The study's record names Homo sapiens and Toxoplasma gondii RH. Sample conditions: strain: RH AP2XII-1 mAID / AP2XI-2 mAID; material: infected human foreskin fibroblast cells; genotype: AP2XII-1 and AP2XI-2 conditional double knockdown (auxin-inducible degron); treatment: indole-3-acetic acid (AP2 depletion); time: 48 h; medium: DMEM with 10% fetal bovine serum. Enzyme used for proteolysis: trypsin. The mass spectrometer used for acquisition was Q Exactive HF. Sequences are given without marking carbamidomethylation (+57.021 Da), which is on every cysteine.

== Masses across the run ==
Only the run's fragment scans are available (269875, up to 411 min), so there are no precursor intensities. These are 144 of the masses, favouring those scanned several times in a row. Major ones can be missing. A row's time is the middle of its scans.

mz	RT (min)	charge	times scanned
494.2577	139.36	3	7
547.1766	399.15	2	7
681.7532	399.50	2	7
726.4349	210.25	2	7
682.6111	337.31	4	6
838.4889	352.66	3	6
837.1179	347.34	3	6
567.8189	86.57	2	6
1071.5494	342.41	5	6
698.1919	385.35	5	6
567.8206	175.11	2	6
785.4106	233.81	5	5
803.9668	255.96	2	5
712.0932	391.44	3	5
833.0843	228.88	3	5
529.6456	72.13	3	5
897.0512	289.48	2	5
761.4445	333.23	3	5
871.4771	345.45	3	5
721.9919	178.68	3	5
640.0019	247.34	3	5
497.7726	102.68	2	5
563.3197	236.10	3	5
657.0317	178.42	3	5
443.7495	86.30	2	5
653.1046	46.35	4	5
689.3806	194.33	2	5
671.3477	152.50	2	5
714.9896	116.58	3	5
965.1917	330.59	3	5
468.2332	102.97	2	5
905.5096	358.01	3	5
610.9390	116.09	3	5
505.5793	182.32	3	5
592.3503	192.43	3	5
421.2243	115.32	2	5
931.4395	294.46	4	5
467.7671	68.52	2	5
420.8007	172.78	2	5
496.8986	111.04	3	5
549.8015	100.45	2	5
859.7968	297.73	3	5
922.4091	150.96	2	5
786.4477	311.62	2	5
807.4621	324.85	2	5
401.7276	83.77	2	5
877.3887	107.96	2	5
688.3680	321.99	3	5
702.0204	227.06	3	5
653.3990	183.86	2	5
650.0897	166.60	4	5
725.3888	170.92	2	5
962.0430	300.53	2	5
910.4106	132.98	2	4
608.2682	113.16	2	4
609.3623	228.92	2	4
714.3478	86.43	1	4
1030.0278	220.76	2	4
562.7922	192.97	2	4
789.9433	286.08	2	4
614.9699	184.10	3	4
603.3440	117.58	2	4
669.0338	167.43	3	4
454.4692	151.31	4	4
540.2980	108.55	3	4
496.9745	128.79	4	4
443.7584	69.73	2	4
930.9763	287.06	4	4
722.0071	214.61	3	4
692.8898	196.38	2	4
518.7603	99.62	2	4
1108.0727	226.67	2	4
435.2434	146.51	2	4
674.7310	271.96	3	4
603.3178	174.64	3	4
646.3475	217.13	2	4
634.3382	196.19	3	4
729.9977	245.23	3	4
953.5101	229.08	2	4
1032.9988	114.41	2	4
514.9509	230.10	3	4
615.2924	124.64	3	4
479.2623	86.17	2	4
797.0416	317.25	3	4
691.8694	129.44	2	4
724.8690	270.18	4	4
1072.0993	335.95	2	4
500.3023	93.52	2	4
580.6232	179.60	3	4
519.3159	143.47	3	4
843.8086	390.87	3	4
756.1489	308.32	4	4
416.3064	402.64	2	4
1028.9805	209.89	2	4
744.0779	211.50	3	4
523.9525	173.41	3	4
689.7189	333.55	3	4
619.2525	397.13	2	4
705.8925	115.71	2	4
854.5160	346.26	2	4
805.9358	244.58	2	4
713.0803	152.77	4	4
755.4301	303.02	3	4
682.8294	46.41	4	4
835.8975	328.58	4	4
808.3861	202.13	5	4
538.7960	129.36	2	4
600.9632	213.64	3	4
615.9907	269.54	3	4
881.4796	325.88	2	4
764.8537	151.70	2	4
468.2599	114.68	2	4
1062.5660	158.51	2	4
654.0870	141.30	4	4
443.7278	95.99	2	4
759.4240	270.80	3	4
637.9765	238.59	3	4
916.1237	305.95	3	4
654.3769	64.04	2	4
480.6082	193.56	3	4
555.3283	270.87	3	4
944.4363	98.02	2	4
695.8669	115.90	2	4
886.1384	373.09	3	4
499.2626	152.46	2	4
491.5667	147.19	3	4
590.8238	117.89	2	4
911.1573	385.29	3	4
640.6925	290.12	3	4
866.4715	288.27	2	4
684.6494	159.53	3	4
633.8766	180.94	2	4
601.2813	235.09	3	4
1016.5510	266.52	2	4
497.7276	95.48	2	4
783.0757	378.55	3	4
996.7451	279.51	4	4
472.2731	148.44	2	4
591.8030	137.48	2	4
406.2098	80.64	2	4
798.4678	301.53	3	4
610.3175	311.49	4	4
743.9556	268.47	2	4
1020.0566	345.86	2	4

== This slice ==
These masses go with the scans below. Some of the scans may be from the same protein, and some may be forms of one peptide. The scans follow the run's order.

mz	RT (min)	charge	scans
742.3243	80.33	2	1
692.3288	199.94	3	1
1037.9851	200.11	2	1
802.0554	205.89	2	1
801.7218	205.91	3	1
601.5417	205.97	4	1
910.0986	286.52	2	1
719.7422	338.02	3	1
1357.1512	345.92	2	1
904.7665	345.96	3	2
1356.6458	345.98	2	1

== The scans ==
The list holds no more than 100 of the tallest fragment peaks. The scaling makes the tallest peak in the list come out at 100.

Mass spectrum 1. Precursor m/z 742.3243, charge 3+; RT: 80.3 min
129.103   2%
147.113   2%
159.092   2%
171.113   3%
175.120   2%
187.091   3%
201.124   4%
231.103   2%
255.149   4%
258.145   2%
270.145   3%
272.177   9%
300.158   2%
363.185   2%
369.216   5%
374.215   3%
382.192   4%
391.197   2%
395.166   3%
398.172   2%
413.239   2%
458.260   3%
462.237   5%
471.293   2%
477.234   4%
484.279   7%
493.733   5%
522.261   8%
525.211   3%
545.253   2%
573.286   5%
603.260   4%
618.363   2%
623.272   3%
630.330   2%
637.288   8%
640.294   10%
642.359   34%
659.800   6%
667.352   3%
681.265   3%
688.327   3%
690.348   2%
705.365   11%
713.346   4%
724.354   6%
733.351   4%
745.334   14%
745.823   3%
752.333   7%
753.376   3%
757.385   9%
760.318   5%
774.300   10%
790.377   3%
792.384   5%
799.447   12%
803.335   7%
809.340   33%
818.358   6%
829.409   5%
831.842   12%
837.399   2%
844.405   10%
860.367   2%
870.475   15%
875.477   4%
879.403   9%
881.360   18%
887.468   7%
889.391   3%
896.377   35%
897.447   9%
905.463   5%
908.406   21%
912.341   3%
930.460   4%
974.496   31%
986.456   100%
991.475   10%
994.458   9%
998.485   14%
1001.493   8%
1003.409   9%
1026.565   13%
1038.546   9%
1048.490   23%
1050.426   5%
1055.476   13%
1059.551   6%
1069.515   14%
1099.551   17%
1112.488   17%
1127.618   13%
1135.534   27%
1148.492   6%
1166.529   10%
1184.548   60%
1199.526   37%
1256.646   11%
What it could be:
- LMHGDEGGDHVGIGDDGEVDLS picked at isotope +1, strong, 90%
Protein: Alpha-soluble NSF attachment protein, putative (BN1205_071080, B9PQH9, Toxoplasma gondii)
Identified fragments: {"382.192": "b3", "912.341": "b9", "525.211": "b10^2", "1148.492": "b11", "603.260": "b12^2", "659.800": "b13^2", "745.823": "b15^2", "803.335": "b16^2", "831.842": "b17^2", "896.377": "b18^2", "1003.409": "b20^2", "201.124": "y2-H2O", "1112.488": "precursor^2"}

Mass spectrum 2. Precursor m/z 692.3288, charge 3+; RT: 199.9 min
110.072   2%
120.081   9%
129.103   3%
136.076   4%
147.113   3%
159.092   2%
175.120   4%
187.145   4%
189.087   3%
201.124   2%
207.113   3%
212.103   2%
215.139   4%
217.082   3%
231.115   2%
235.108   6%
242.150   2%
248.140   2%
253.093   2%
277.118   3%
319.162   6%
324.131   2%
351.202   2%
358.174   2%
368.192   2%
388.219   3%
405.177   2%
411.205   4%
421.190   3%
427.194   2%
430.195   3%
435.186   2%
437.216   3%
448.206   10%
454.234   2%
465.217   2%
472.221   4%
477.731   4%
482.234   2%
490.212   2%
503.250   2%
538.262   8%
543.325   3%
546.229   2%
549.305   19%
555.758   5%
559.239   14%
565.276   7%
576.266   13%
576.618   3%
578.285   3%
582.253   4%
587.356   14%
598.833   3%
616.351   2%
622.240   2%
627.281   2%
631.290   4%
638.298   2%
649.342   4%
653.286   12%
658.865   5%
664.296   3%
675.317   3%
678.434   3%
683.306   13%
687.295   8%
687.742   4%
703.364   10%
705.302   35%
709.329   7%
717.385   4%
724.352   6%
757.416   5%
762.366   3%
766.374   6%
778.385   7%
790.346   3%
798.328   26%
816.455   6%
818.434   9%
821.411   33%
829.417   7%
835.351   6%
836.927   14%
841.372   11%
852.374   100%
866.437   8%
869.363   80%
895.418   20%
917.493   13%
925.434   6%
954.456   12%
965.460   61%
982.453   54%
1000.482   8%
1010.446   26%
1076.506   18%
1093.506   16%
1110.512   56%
What it could be:
- SEDTIHDAIQIFEQEGDK, very strong, 99%
Protein: Alpha-soluble NSF attachment protein, putative (BN1205_071080, B9PQH9, Toxoplasma gondii)
Identified fragments: {"147.113": "y1", "319.162": "y3", "448.206": "y4", "576.266": "y5", "705.302": "y6", "852.374": "y7", "965.460": "y8", "1093.506": "y9", "217.082": "b2", "683.306": "b6", "798.328": "b7", "869.363": "b8", "435.186": "b8^2", "982.453": "b9", "1110.512": "b10", "555.758": "b10^2", "129.103": "y1-H2O", "430.195": "y4-H2O", "559.239": "y5-NH3", "687.295": "y6-H2O", "835.351": "y7-NH3", "538.262": "y9-H2O^2", "189.087": "a2", "841.372": "a8", "954.456": "a9", "187.145": "internal-TI-CO", "215.139": "internal-TI", "242.150": "internal-IQ", "253.093": "internal-HD", "277.118": "internal-FE", "324.131": "internal-HDA", "405.177": "internal-FEQ", "437.216": "internal-IHDA", "110.072": "imm H", "120.081": "imm F"}

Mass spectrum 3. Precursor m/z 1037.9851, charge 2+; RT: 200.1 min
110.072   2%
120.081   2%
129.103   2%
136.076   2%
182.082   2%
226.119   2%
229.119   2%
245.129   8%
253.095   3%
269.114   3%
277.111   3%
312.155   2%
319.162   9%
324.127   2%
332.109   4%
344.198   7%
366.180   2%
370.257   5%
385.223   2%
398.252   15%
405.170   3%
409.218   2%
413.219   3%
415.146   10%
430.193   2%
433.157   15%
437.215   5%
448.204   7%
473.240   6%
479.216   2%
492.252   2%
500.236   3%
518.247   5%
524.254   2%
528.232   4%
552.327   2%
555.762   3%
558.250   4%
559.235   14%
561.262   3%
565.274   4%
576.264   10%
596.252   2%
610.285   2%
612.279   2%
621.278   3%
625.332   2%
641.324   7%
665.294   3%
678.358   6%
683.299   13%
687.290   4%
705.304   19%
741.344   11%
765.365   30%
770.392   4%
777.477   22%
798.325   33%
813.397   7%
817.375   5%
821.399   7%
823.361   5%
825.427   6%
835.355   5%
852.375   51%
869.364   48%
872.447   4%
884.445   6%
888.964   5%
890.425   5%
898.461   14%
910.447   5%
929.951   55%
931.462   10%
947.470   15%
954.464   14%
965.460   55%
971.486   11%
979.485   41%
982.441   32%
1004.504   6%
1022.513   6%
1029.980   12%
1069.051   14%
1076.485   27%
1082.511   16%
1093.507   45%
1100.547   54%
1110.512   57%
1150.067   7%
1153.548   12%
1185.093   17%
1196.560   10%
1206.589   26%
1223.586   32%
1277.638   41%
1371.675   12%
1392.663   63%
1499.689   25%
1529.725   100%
The same neutral mass as scan 2, in a different charge state and at about the same time. Recurring here: scan 2's b10^2, y3, y4, y5, y6, y7, y8 and y9.
What it could be:
- SEDTIHDAIQIFEQEGDK, very strong, 99%
Protein: Alpha-soluble NSF attachment protein, putative (BN1205_071080, B9PQH9, Toxoplasma gondii)
Identified fragments: {"319.162": "y3", "448.204": "y4", "576.264": "y5", "705.304": "y6", "852.375": "y7", "965.460": "y8", "1093.507": "y9", "1206.589": "y10", "1277.638": "y11", "1392.663": "y12", "1529.725": "y13", "765.365": "y13^2", "929.951": "y16^2", "332.109": "b3", "433.157": "b4", "683.299": "b6", "798.325": "b7", "869.364": "b8", "982.441": "b9", "1110.512": "b10", "555.762": "b10^2", "1223.586": "b11", "1499.689": "b13", "129.103": "y1-H2O", "430.193": "y4-H2O", "558.250": "y5-H2O", "559.235": "y5-NH3", "687.290": "y6-H2O", "835.355": "y7-NH3", "1076.485": "y9-NH3", "813.397": "y14-NH3^2", "415.146": "b4-H2O", "528.232": "b5-H2O", "665.294": "b6-H2O", "741.344": "b13-H2O^2", "1082.511": "a10", "253.095": "internal-HD", "366.180": "internal-IHD", "437.215": "internal-IHDA", "110.072": "imm H", "120.081": "imm F"}

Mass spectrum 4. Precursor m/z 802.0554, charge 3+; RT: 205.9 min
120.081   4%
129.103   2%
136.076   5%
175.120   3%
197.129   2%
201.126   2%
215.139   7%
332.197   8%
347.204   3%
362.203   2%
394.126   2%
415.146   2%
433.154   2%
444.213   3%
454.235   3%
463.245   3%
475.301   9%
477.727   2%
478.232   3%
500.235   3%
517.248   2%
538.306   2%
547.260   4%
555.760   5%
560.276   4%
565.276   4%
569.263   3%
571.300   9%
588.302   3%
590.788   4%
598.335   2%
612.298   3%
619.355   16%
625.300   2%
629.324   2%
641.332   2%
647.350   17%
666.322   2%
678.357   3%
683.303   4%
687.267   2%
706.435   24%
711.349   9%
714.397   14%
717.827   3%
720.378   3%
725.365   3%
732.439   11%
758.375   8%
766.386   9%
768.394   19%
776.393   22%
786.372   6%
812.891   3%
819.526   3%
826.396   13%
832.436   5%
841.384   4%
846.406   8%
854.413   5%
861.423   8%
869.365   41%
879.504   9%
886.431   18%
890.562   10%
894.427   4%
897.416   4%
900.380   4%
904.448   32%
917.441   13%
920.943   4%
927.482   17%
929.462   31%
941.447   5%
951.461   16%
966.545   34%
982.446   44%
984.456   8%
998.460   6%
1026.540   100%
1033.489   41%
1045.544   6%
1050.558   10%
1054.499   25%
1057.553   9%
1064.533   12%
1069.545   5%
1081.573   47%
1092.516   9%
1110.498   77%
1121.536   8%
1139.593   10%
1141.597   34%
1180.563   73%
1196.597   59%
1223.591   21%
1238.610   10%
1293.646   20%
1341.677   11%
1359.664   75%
What it could be:
- SEDTIHDAIQIFEQEGDKATR picked at isotope +1, very strong, 99%
Protein: Alpha-soluble NSF attachment protein, putative (BN1205_071080, B9PQH9, Toxoplasma gondii)
Identified fragments: {"175.120": "y1", "347.204": "y3", "475.301": "y4", "647.350": "y6", "776.393": "y7", "904.448": "y8", "1033.489": "y9", "517.248": "y9^2", "1180.563": "y10", "590.788": "y10^2", "1293.646": "y11", "711.349": "y12^2", "929.462": "y16^2", "433.154": "b4", "683.303": "b6", "869.365": "b8", "982.446": "b9", "1110.498": "b10", "555.760": "b10^2", "1223.591": "b11", "612.298": "b11^2", "758.375": "y7-H2O", "886.431": "y8-H2O", "444.213": "y8-NH3^2", "920.943": "y16-NH3^2", "415.146": "b4-H2O", "120.081": "imm F"}

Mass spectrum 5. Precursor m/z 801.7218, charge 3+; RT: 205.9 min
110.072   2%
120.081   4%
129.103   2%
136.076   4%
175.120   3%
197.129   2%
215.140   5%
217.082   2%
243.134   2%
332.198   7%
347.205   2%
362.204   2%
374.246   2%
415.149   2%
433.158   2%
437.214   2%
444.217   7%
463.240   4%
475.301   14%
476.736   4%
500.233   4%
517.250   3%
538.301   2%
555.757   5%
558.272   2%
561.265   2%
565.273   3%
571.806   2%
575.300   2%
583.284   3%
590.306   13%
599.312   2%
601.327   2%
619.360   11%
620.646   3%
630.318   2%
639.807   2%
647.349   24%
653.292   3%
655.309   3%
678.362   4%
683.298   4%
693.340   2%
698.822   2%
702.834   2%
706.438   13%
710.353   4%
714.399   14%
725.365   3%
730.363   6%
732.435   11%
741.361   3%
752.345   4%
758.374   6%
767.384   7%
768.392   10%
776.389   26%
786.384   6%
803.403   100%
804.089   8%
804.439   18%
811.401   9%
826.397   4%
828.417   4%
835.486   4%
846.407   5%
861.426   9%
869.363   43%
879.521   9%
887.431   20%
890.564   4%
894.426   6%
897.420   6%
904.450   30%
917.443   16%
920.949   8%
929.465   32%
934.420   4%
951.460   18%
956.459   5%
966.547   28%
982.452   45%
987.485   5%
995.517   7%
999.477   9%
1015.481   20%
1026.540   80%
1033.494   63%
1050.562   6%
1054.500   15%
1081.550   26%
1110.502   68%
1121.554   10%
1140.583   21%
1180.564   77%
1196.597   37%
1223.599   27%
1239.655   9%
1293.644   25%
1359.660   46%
Compared with scan 2, this peptide measures about 328.18 Da heavier. Shared peaks include that scan's b2, b6, b8, b9, b10 and b10^2. Shifted by that mass: scan 2's y1 to 475.301 (y4 here), y3 to 647.349 (y6 here), y4 to 776.389 (y7 here), y5 to 904.450 (y8 here), y6 to 1033.494 (y9 here).
What it could be:
- SEDTIHDAIQIFEQEGDKATR, very strong, 99%
Protein: Alpha-soluble NSF attachment protein, putative (BN1205_071080, B9PQH9, Toxoplasma gondii)
Identified fragments: {"175.120": "y1", "347.205": "y3", "475.301": "y4", "647.349": "y6", "776.389": "y7", "904.450": "y8", "1033.494": "y9", "517.250": "y9^2", "1180.564": "y10", "1293.644": "y11", "929.465": "y16^2", "217.082": "b2", "433.158": "b4", "683.298": "b6", "869.363": "b8", "982.452": "b9", "1110.502": "b10", "555.757": "b10^2", "1223.599": "b11", "630.318": "y6-NH3", "758.374": "y7-H2O", "887.431": "y8-NH3", "444.217": "y8-NH3^2", "1015.481": "y9-H2O", "702.834": "y12-NH3^2", "920.949": "y16-NH3^2", "415.149": "b4-H2O", "655.309": "a6", "197.129": "internal-TI-H2O", "215.140": "internal-TI", "437.214": "internal-IHDA", "110.072": "imm H", "120.081": "imm F"}

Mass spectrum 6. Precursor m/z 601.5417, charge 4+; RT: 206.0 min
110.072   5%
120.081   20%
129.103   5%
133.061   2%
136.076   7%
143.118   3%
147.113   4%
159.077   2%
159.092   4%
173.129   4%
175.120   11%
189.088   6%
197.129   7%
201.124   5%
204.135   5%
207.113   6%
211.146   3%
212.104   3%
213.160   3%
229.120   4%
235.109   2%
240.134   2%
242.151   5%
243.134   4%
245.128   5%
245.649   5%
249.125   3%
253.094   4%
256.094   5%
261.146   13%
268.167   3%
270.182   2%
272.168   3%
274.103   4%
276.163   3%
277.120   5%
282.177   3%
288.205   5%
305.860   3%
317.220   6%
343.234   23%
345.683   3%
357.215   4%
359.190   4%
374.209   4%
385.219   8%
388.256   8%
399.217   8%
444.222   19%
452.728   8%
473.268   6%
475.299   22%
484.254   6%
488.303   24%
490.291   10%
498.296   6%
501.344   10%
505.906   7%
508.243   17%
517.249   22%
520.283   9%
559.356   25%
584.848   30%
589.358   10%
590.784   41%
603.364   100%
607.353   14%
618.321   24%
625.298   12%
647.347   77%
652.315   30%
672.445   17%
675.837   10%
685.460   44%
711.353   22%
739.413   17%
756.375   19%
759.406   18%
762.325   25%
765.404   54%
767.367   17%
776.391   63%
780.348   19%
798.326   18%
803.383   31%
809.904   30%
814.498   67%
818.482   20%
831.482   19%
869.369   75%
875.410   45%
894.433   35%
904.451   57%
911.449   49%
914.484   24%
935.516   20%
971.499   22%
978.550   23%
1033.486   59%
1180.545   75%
Same neutral mass as scan 5, in a different charge state and at about the same time. Shared peaks include that scan's y1, y4, y6, y7, y8, y9, y9^2 and y10.
What it could be:
- SEDTIHDAIQIFEQEGDKATR, very strong, 99%
Protein: Alpha-soluble NSF attachment protein, putative (BN1205_071080, B9PQH9, Toxoplasma gondii)
Identified fragments: {"175.120": "y1", "276.163": "y2", "475.299": "y4", "647.347": "y6", "776.391": "y7", "904.451": "y8", "452.728": "y8^2", "1033.486": "y9", "517.249": "y9^2", "1180.545": "y10", "590.784": "y10^2", "711.353": "y12^2", "798.326": "b7", "869.369": "b8", "508.243": "y9-H2O^2", "189.088": "a2", "110.072": "imm H", "120.081": "imm F"}

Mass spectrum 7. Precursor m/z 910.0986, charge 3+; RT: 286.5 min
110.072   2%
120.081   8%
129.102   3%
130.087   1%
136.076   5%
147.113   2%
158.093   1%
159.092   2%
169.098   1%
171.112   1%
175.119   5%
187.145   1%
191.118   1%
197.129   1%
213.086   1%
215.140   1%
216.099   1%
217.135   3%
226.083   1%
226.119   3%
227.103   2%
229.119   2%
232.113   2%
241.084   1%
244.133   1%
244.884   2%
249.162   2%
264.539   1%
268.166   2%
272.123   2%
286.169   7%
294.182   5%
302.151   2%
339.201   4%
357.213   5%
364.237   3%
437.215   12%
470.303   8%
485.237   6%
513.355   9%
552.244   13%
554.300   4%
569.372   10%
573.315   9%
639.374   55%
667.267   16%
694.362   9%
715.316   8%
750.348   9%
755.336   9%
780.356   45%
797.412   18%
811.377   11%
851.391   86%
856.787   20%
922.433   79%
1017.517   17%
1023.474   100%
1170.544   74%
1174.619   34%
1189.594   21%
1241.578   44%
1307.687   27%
What it could be:
- LATALVAAM[Oxidation]QEGDAEAFTAALDDFDR, very strong, 99%
Protein: Alpha-soluble NSF attachment protein, putative (BN1205_071080, B9PQH9, Toxoplasma gondii)
Identified fragments: {"175.119": "y1", "437.215": "y3", "552.244": "y4", "667.267": "y5", "780.356": "y6", "851.391": "y7", "922.433": "y8", "1023.474": "y9", "1170.544": "y10", "1241.578": "y11", "357.213": "b4", "470.303": "b5", "569.372": "b6", "158.093": "y1-NH3", "268.166": "b3-H2O", "339.201": "b4-H2O", "171.112": "internal-VA", "229.119": "internal-LD", "272.123": "internal-AEA", "120.081": "imm F"}

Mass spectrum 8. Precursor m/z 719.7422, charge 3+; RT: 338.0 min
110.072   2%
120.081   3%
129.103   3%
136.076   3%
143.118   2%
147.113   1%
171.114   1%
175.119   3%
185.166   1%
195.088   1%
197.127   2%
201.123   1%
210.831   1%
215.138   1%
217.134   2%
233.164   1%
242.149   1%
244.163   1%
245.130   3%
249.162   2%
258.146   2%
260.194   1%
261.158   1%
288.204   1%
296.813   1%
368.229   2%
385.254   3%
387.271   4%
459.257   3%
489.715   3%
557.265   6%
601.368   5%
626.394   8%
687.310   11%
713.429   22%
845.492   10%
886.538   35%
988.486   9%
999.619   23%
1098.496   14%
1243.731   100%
What it could be:
- HGLSYEVKPFLTALVDIVR, strong, 90%
Protein: Fatty acid desaturase 3 (FADS3, Q9Y5Q0, Homo sapiens)
Identified fragments: {"175.119": "y1", "387.271": "y3", "601.368": "y5", "886.538": "y8", "999.619": "y9", "1243.731": "y11", "195.088": "b2", "687.310": "b6", "143.118": "internal-GL-CO", "171.114": "internal-GL", "197.127": "internal-LT-H2O", "201.123": "internal-LS", "215.138": "internal-LT", "217.134": "internal-PF-CO", "233.164": "internal-FL-CO", "245.130": "internal-PF", "258.146": "internal-GLS", "261.158": "internal-FL", "459.257": "internal-PFLT", "110.072": "imm H", "120.081": "imm F", "136.076": "imm Y"}

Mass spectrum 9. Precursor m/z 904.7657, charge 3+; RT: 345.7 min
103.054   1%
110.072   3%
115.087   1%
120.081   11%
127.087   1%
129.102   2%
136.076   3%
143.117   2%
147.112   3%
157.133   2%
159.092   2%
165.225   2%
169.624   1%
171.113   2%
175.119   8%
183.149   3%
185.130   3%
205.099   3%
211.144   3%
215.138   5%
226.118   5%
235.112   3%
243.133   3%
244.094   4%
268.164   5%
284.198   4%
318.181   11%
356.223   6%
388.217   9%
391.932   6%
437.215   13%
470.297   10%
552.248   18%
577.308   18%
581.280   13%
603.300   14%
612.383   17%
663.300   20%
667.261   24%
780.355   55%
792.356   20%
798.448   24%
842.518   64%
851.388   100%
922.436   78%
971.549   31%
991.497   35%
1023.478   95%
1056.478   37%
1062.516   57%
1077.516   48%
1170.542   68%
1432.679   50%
Compared with scan 7, this peptide measures about 16.00 Da lighter. Shared peaks include scan 7's y3, y4, y5, y6, y7, y8, y9 and y10.
What it could be:
- LATALVAAMQEGDAEAFTAALDDFDR, strong, 90%
Protein: Alpha-soluble NSF attachment protein, putative (BN1205_071080, B9PQH9, Toxoplasma gondii)
Identified fragments: {"175.119": "y1", "437.215": "y3", "552.248": "y4", "667.261": "y5", "780.355": "y6", "851.388": "y7", "922.436": "y8", "1023.478": "y9", "1170.542": "y10", "185.130": "b2", "470.297": "b5", "268.164": "b3-H2O", "157.133": "a2", "143.117": "internal-VA-CO", "171.113": "internal-VA", "244.094": "internal-GDA", "284.198": "internal-ALV", "120.081": "imm F"}

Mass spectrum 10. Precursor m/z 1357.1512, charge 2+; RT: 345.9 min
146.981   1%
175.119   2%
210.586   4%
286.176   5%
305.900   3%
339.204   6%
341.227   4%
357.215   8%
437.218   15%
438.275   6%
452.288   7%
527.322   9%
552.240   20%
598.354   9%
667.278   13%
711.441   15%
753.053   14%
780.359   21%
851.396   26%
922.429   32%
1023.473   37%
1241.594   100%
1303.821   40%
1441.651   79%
What it could be:
- LATALVAAMQEGDAEAFTAALDDFDR picked at isotope +1, very strong, 98%
Protein: Alpha-soluble NSF attachment protein, putative (BN1205_071080, B9PQH9, Toxoplasma gondii)
Identified fragments: {"175.119": "y1", "437.218": "y3", "552.240": "y4", "667.278": "y5", "780.359": "y6", "851.396": "y7", "922.429": "y8", "1023.473": "y9", "1241.594": "y11", "1441.651": "y13", "286.176": "b3", "357.215": "b4", "711.441": "b8", "339.204": "b4-H2O", "452.288": "b5-H2O"}

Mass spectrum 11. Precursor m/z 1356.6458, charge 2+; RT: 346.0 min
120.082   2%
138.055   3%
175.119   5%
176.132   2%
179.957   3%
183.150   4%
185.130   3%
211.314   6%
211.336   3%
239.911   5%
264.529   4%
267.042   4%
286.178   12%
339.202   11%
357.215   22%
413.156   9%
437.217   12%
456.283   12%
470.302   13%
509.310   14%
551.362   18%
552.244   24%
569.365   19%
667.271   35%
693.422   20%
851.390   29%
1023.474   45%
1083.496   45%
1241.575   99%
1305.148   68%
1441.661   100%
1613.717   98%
The same neutral mass as scan 9, at another charge and at about the same time. The peaks in common include that scan's b2, b5, y1, y3, y4, y5, y7 and y9.
What it could be:
- LATALVAAMQEGDAEAFTAALDDFDR, very strong, 99%
Protein: Alpha-soluble NSF attachment protein, putative (BN1205_071080, B9PQH9, Toxoplasma gondii)
Identified fragments: {"175.119": "y1", "437.217": "y3", "552.244": "y4", "667.271": "y5", "851.390": "y7", "1023.474": "y9", "1241.575": "y11", "1441.661": "y13", "1613.717": "y15", "185.130": "b2", "286.178": "b3", "357.215": "b4", "470.302": "b5", "569.365": "b6", "339.202": "b4-H2O", "551.362": "b6-H2O", "693.422": "b8-H2O", "120.082": "imm F"}

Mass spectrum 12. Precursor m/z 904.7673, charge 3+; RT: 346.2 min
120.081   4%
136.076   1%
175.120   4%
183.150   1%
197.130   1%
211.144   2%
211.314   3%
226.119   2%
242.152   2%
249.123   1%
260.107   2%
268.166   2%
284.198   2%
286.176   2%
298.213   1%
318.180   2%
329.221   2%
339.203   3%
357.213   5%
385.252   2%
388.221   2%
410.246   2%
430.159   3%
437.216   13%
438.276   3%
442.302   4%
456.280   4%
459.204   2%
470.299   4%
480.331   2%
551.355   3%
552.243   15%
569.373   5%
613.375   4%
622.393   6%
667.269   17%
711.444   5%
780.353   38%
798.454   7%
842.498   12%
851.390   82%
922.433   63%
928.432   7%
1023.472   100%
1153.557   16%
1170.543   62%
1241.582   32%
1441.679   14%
The same neutral mass as scan 11, in a different charge state and at about the same time. The peaks in common include that scan's b6, y1, y3, y4, y5, y7, y9 and y11.
What it could be:
- LATALVAAMQEGDAEAFTAALDDFDR, very strong, 99%
Protein: Alpha-soluble NSF attachment protein, putative (BN1205_071080, B9PQH9, Toxoplasma gondii)
Identified fragments: {"175.120": "y1", "437.216": "y3", "552.243": "y4", "667.269": "y5", "780.353": "y6", "851.390": "y7", "922.433": "y8", "1023.472": "y9", "1170.543": "y10", "1241.582": "y11", "286.176": "b3", "357.213": "b4", "470.299": "b5", "569.373": "b6", "711.444": "b8", "268.166": "b3-H2O", "339.203": "b4-H2O", "551.355": "b6-H2O", "622.393": "b7-H2O", "329.221": "a4", "442.302": "a5", "242.152": "internal-VAA", "249.123": "internal-FT", "260.107": "internal-MQ", "284.198": "internal-ALV", "430.159": "internal-QEGD", "120.081": "imm F"}

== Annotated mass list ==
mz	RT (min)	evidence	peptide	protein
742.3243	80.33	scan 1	LMHGDEGGDHVGIGDDGEVDLS picked at isotope +1	Alpha-soluble NSF attachment protein, putative (B9PQH9)
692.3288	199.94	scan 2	SEDTIHDAIQIFEQEGDK	Alpha-soluble NSF attachment protein, putative (B9PQH9)
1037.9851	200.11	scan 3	SEDTIHDAIQIFEQEGDK	Alpha-soluble NSF attachment protein, putative (B9PQH9)
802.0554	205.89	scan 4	SEDTIHDAIQIFEQEGDKATR picked at isotope +1	Alpha-soluble NSF attachment protein, putative (B9PQH9)
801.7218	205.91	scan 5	SEDTIHDAIQIFEQEGDKATR	Alpha-soluble NSF attachment protein, putative (B9PQH9)
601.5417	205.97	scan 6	SEDTIHDAIQIFEQEGDKATR	Alpha-soluble NSF attachment protein, putative (B9PQH9)
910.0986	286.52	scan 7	LATALVAAM[Oxidation]QEGDAEAFTAALDDFDR	Alpha-soluble NSF attachment protein, putative (B9PQH9)
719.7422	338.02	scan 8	HGLSYEVKPFLTALVDIVR	FADS3
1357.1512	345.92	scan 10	LATALVAAMQEGDAEAFTAALDDFDR picked at isotope +1	Alpha-soluble NSF attachment protein, putative (B9PQH9)
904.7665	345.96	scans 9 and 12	LATALVAAMQEGDAEAFTAALDDFDR	Alpha-soluble NSF attachment protein, putative (B9PQH9)
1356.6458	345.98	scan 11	LATALVAAMQEGDAEAFTAALDDFDR	Alpha-soluble NSF attachment protein, putative (B9PQH9)

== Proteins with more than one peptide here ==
- Scans 1, 2, 3, 4, 5, 6, 7, 9, 10, 11 and 12: 4 peptides of Alpha-soluble NSF attachment protein, putative (BN1205_071080, B9PQH9, Toxoplasma gondii). These scans cover residues 194-214, 264-289 and 308-329 of its 329 residues.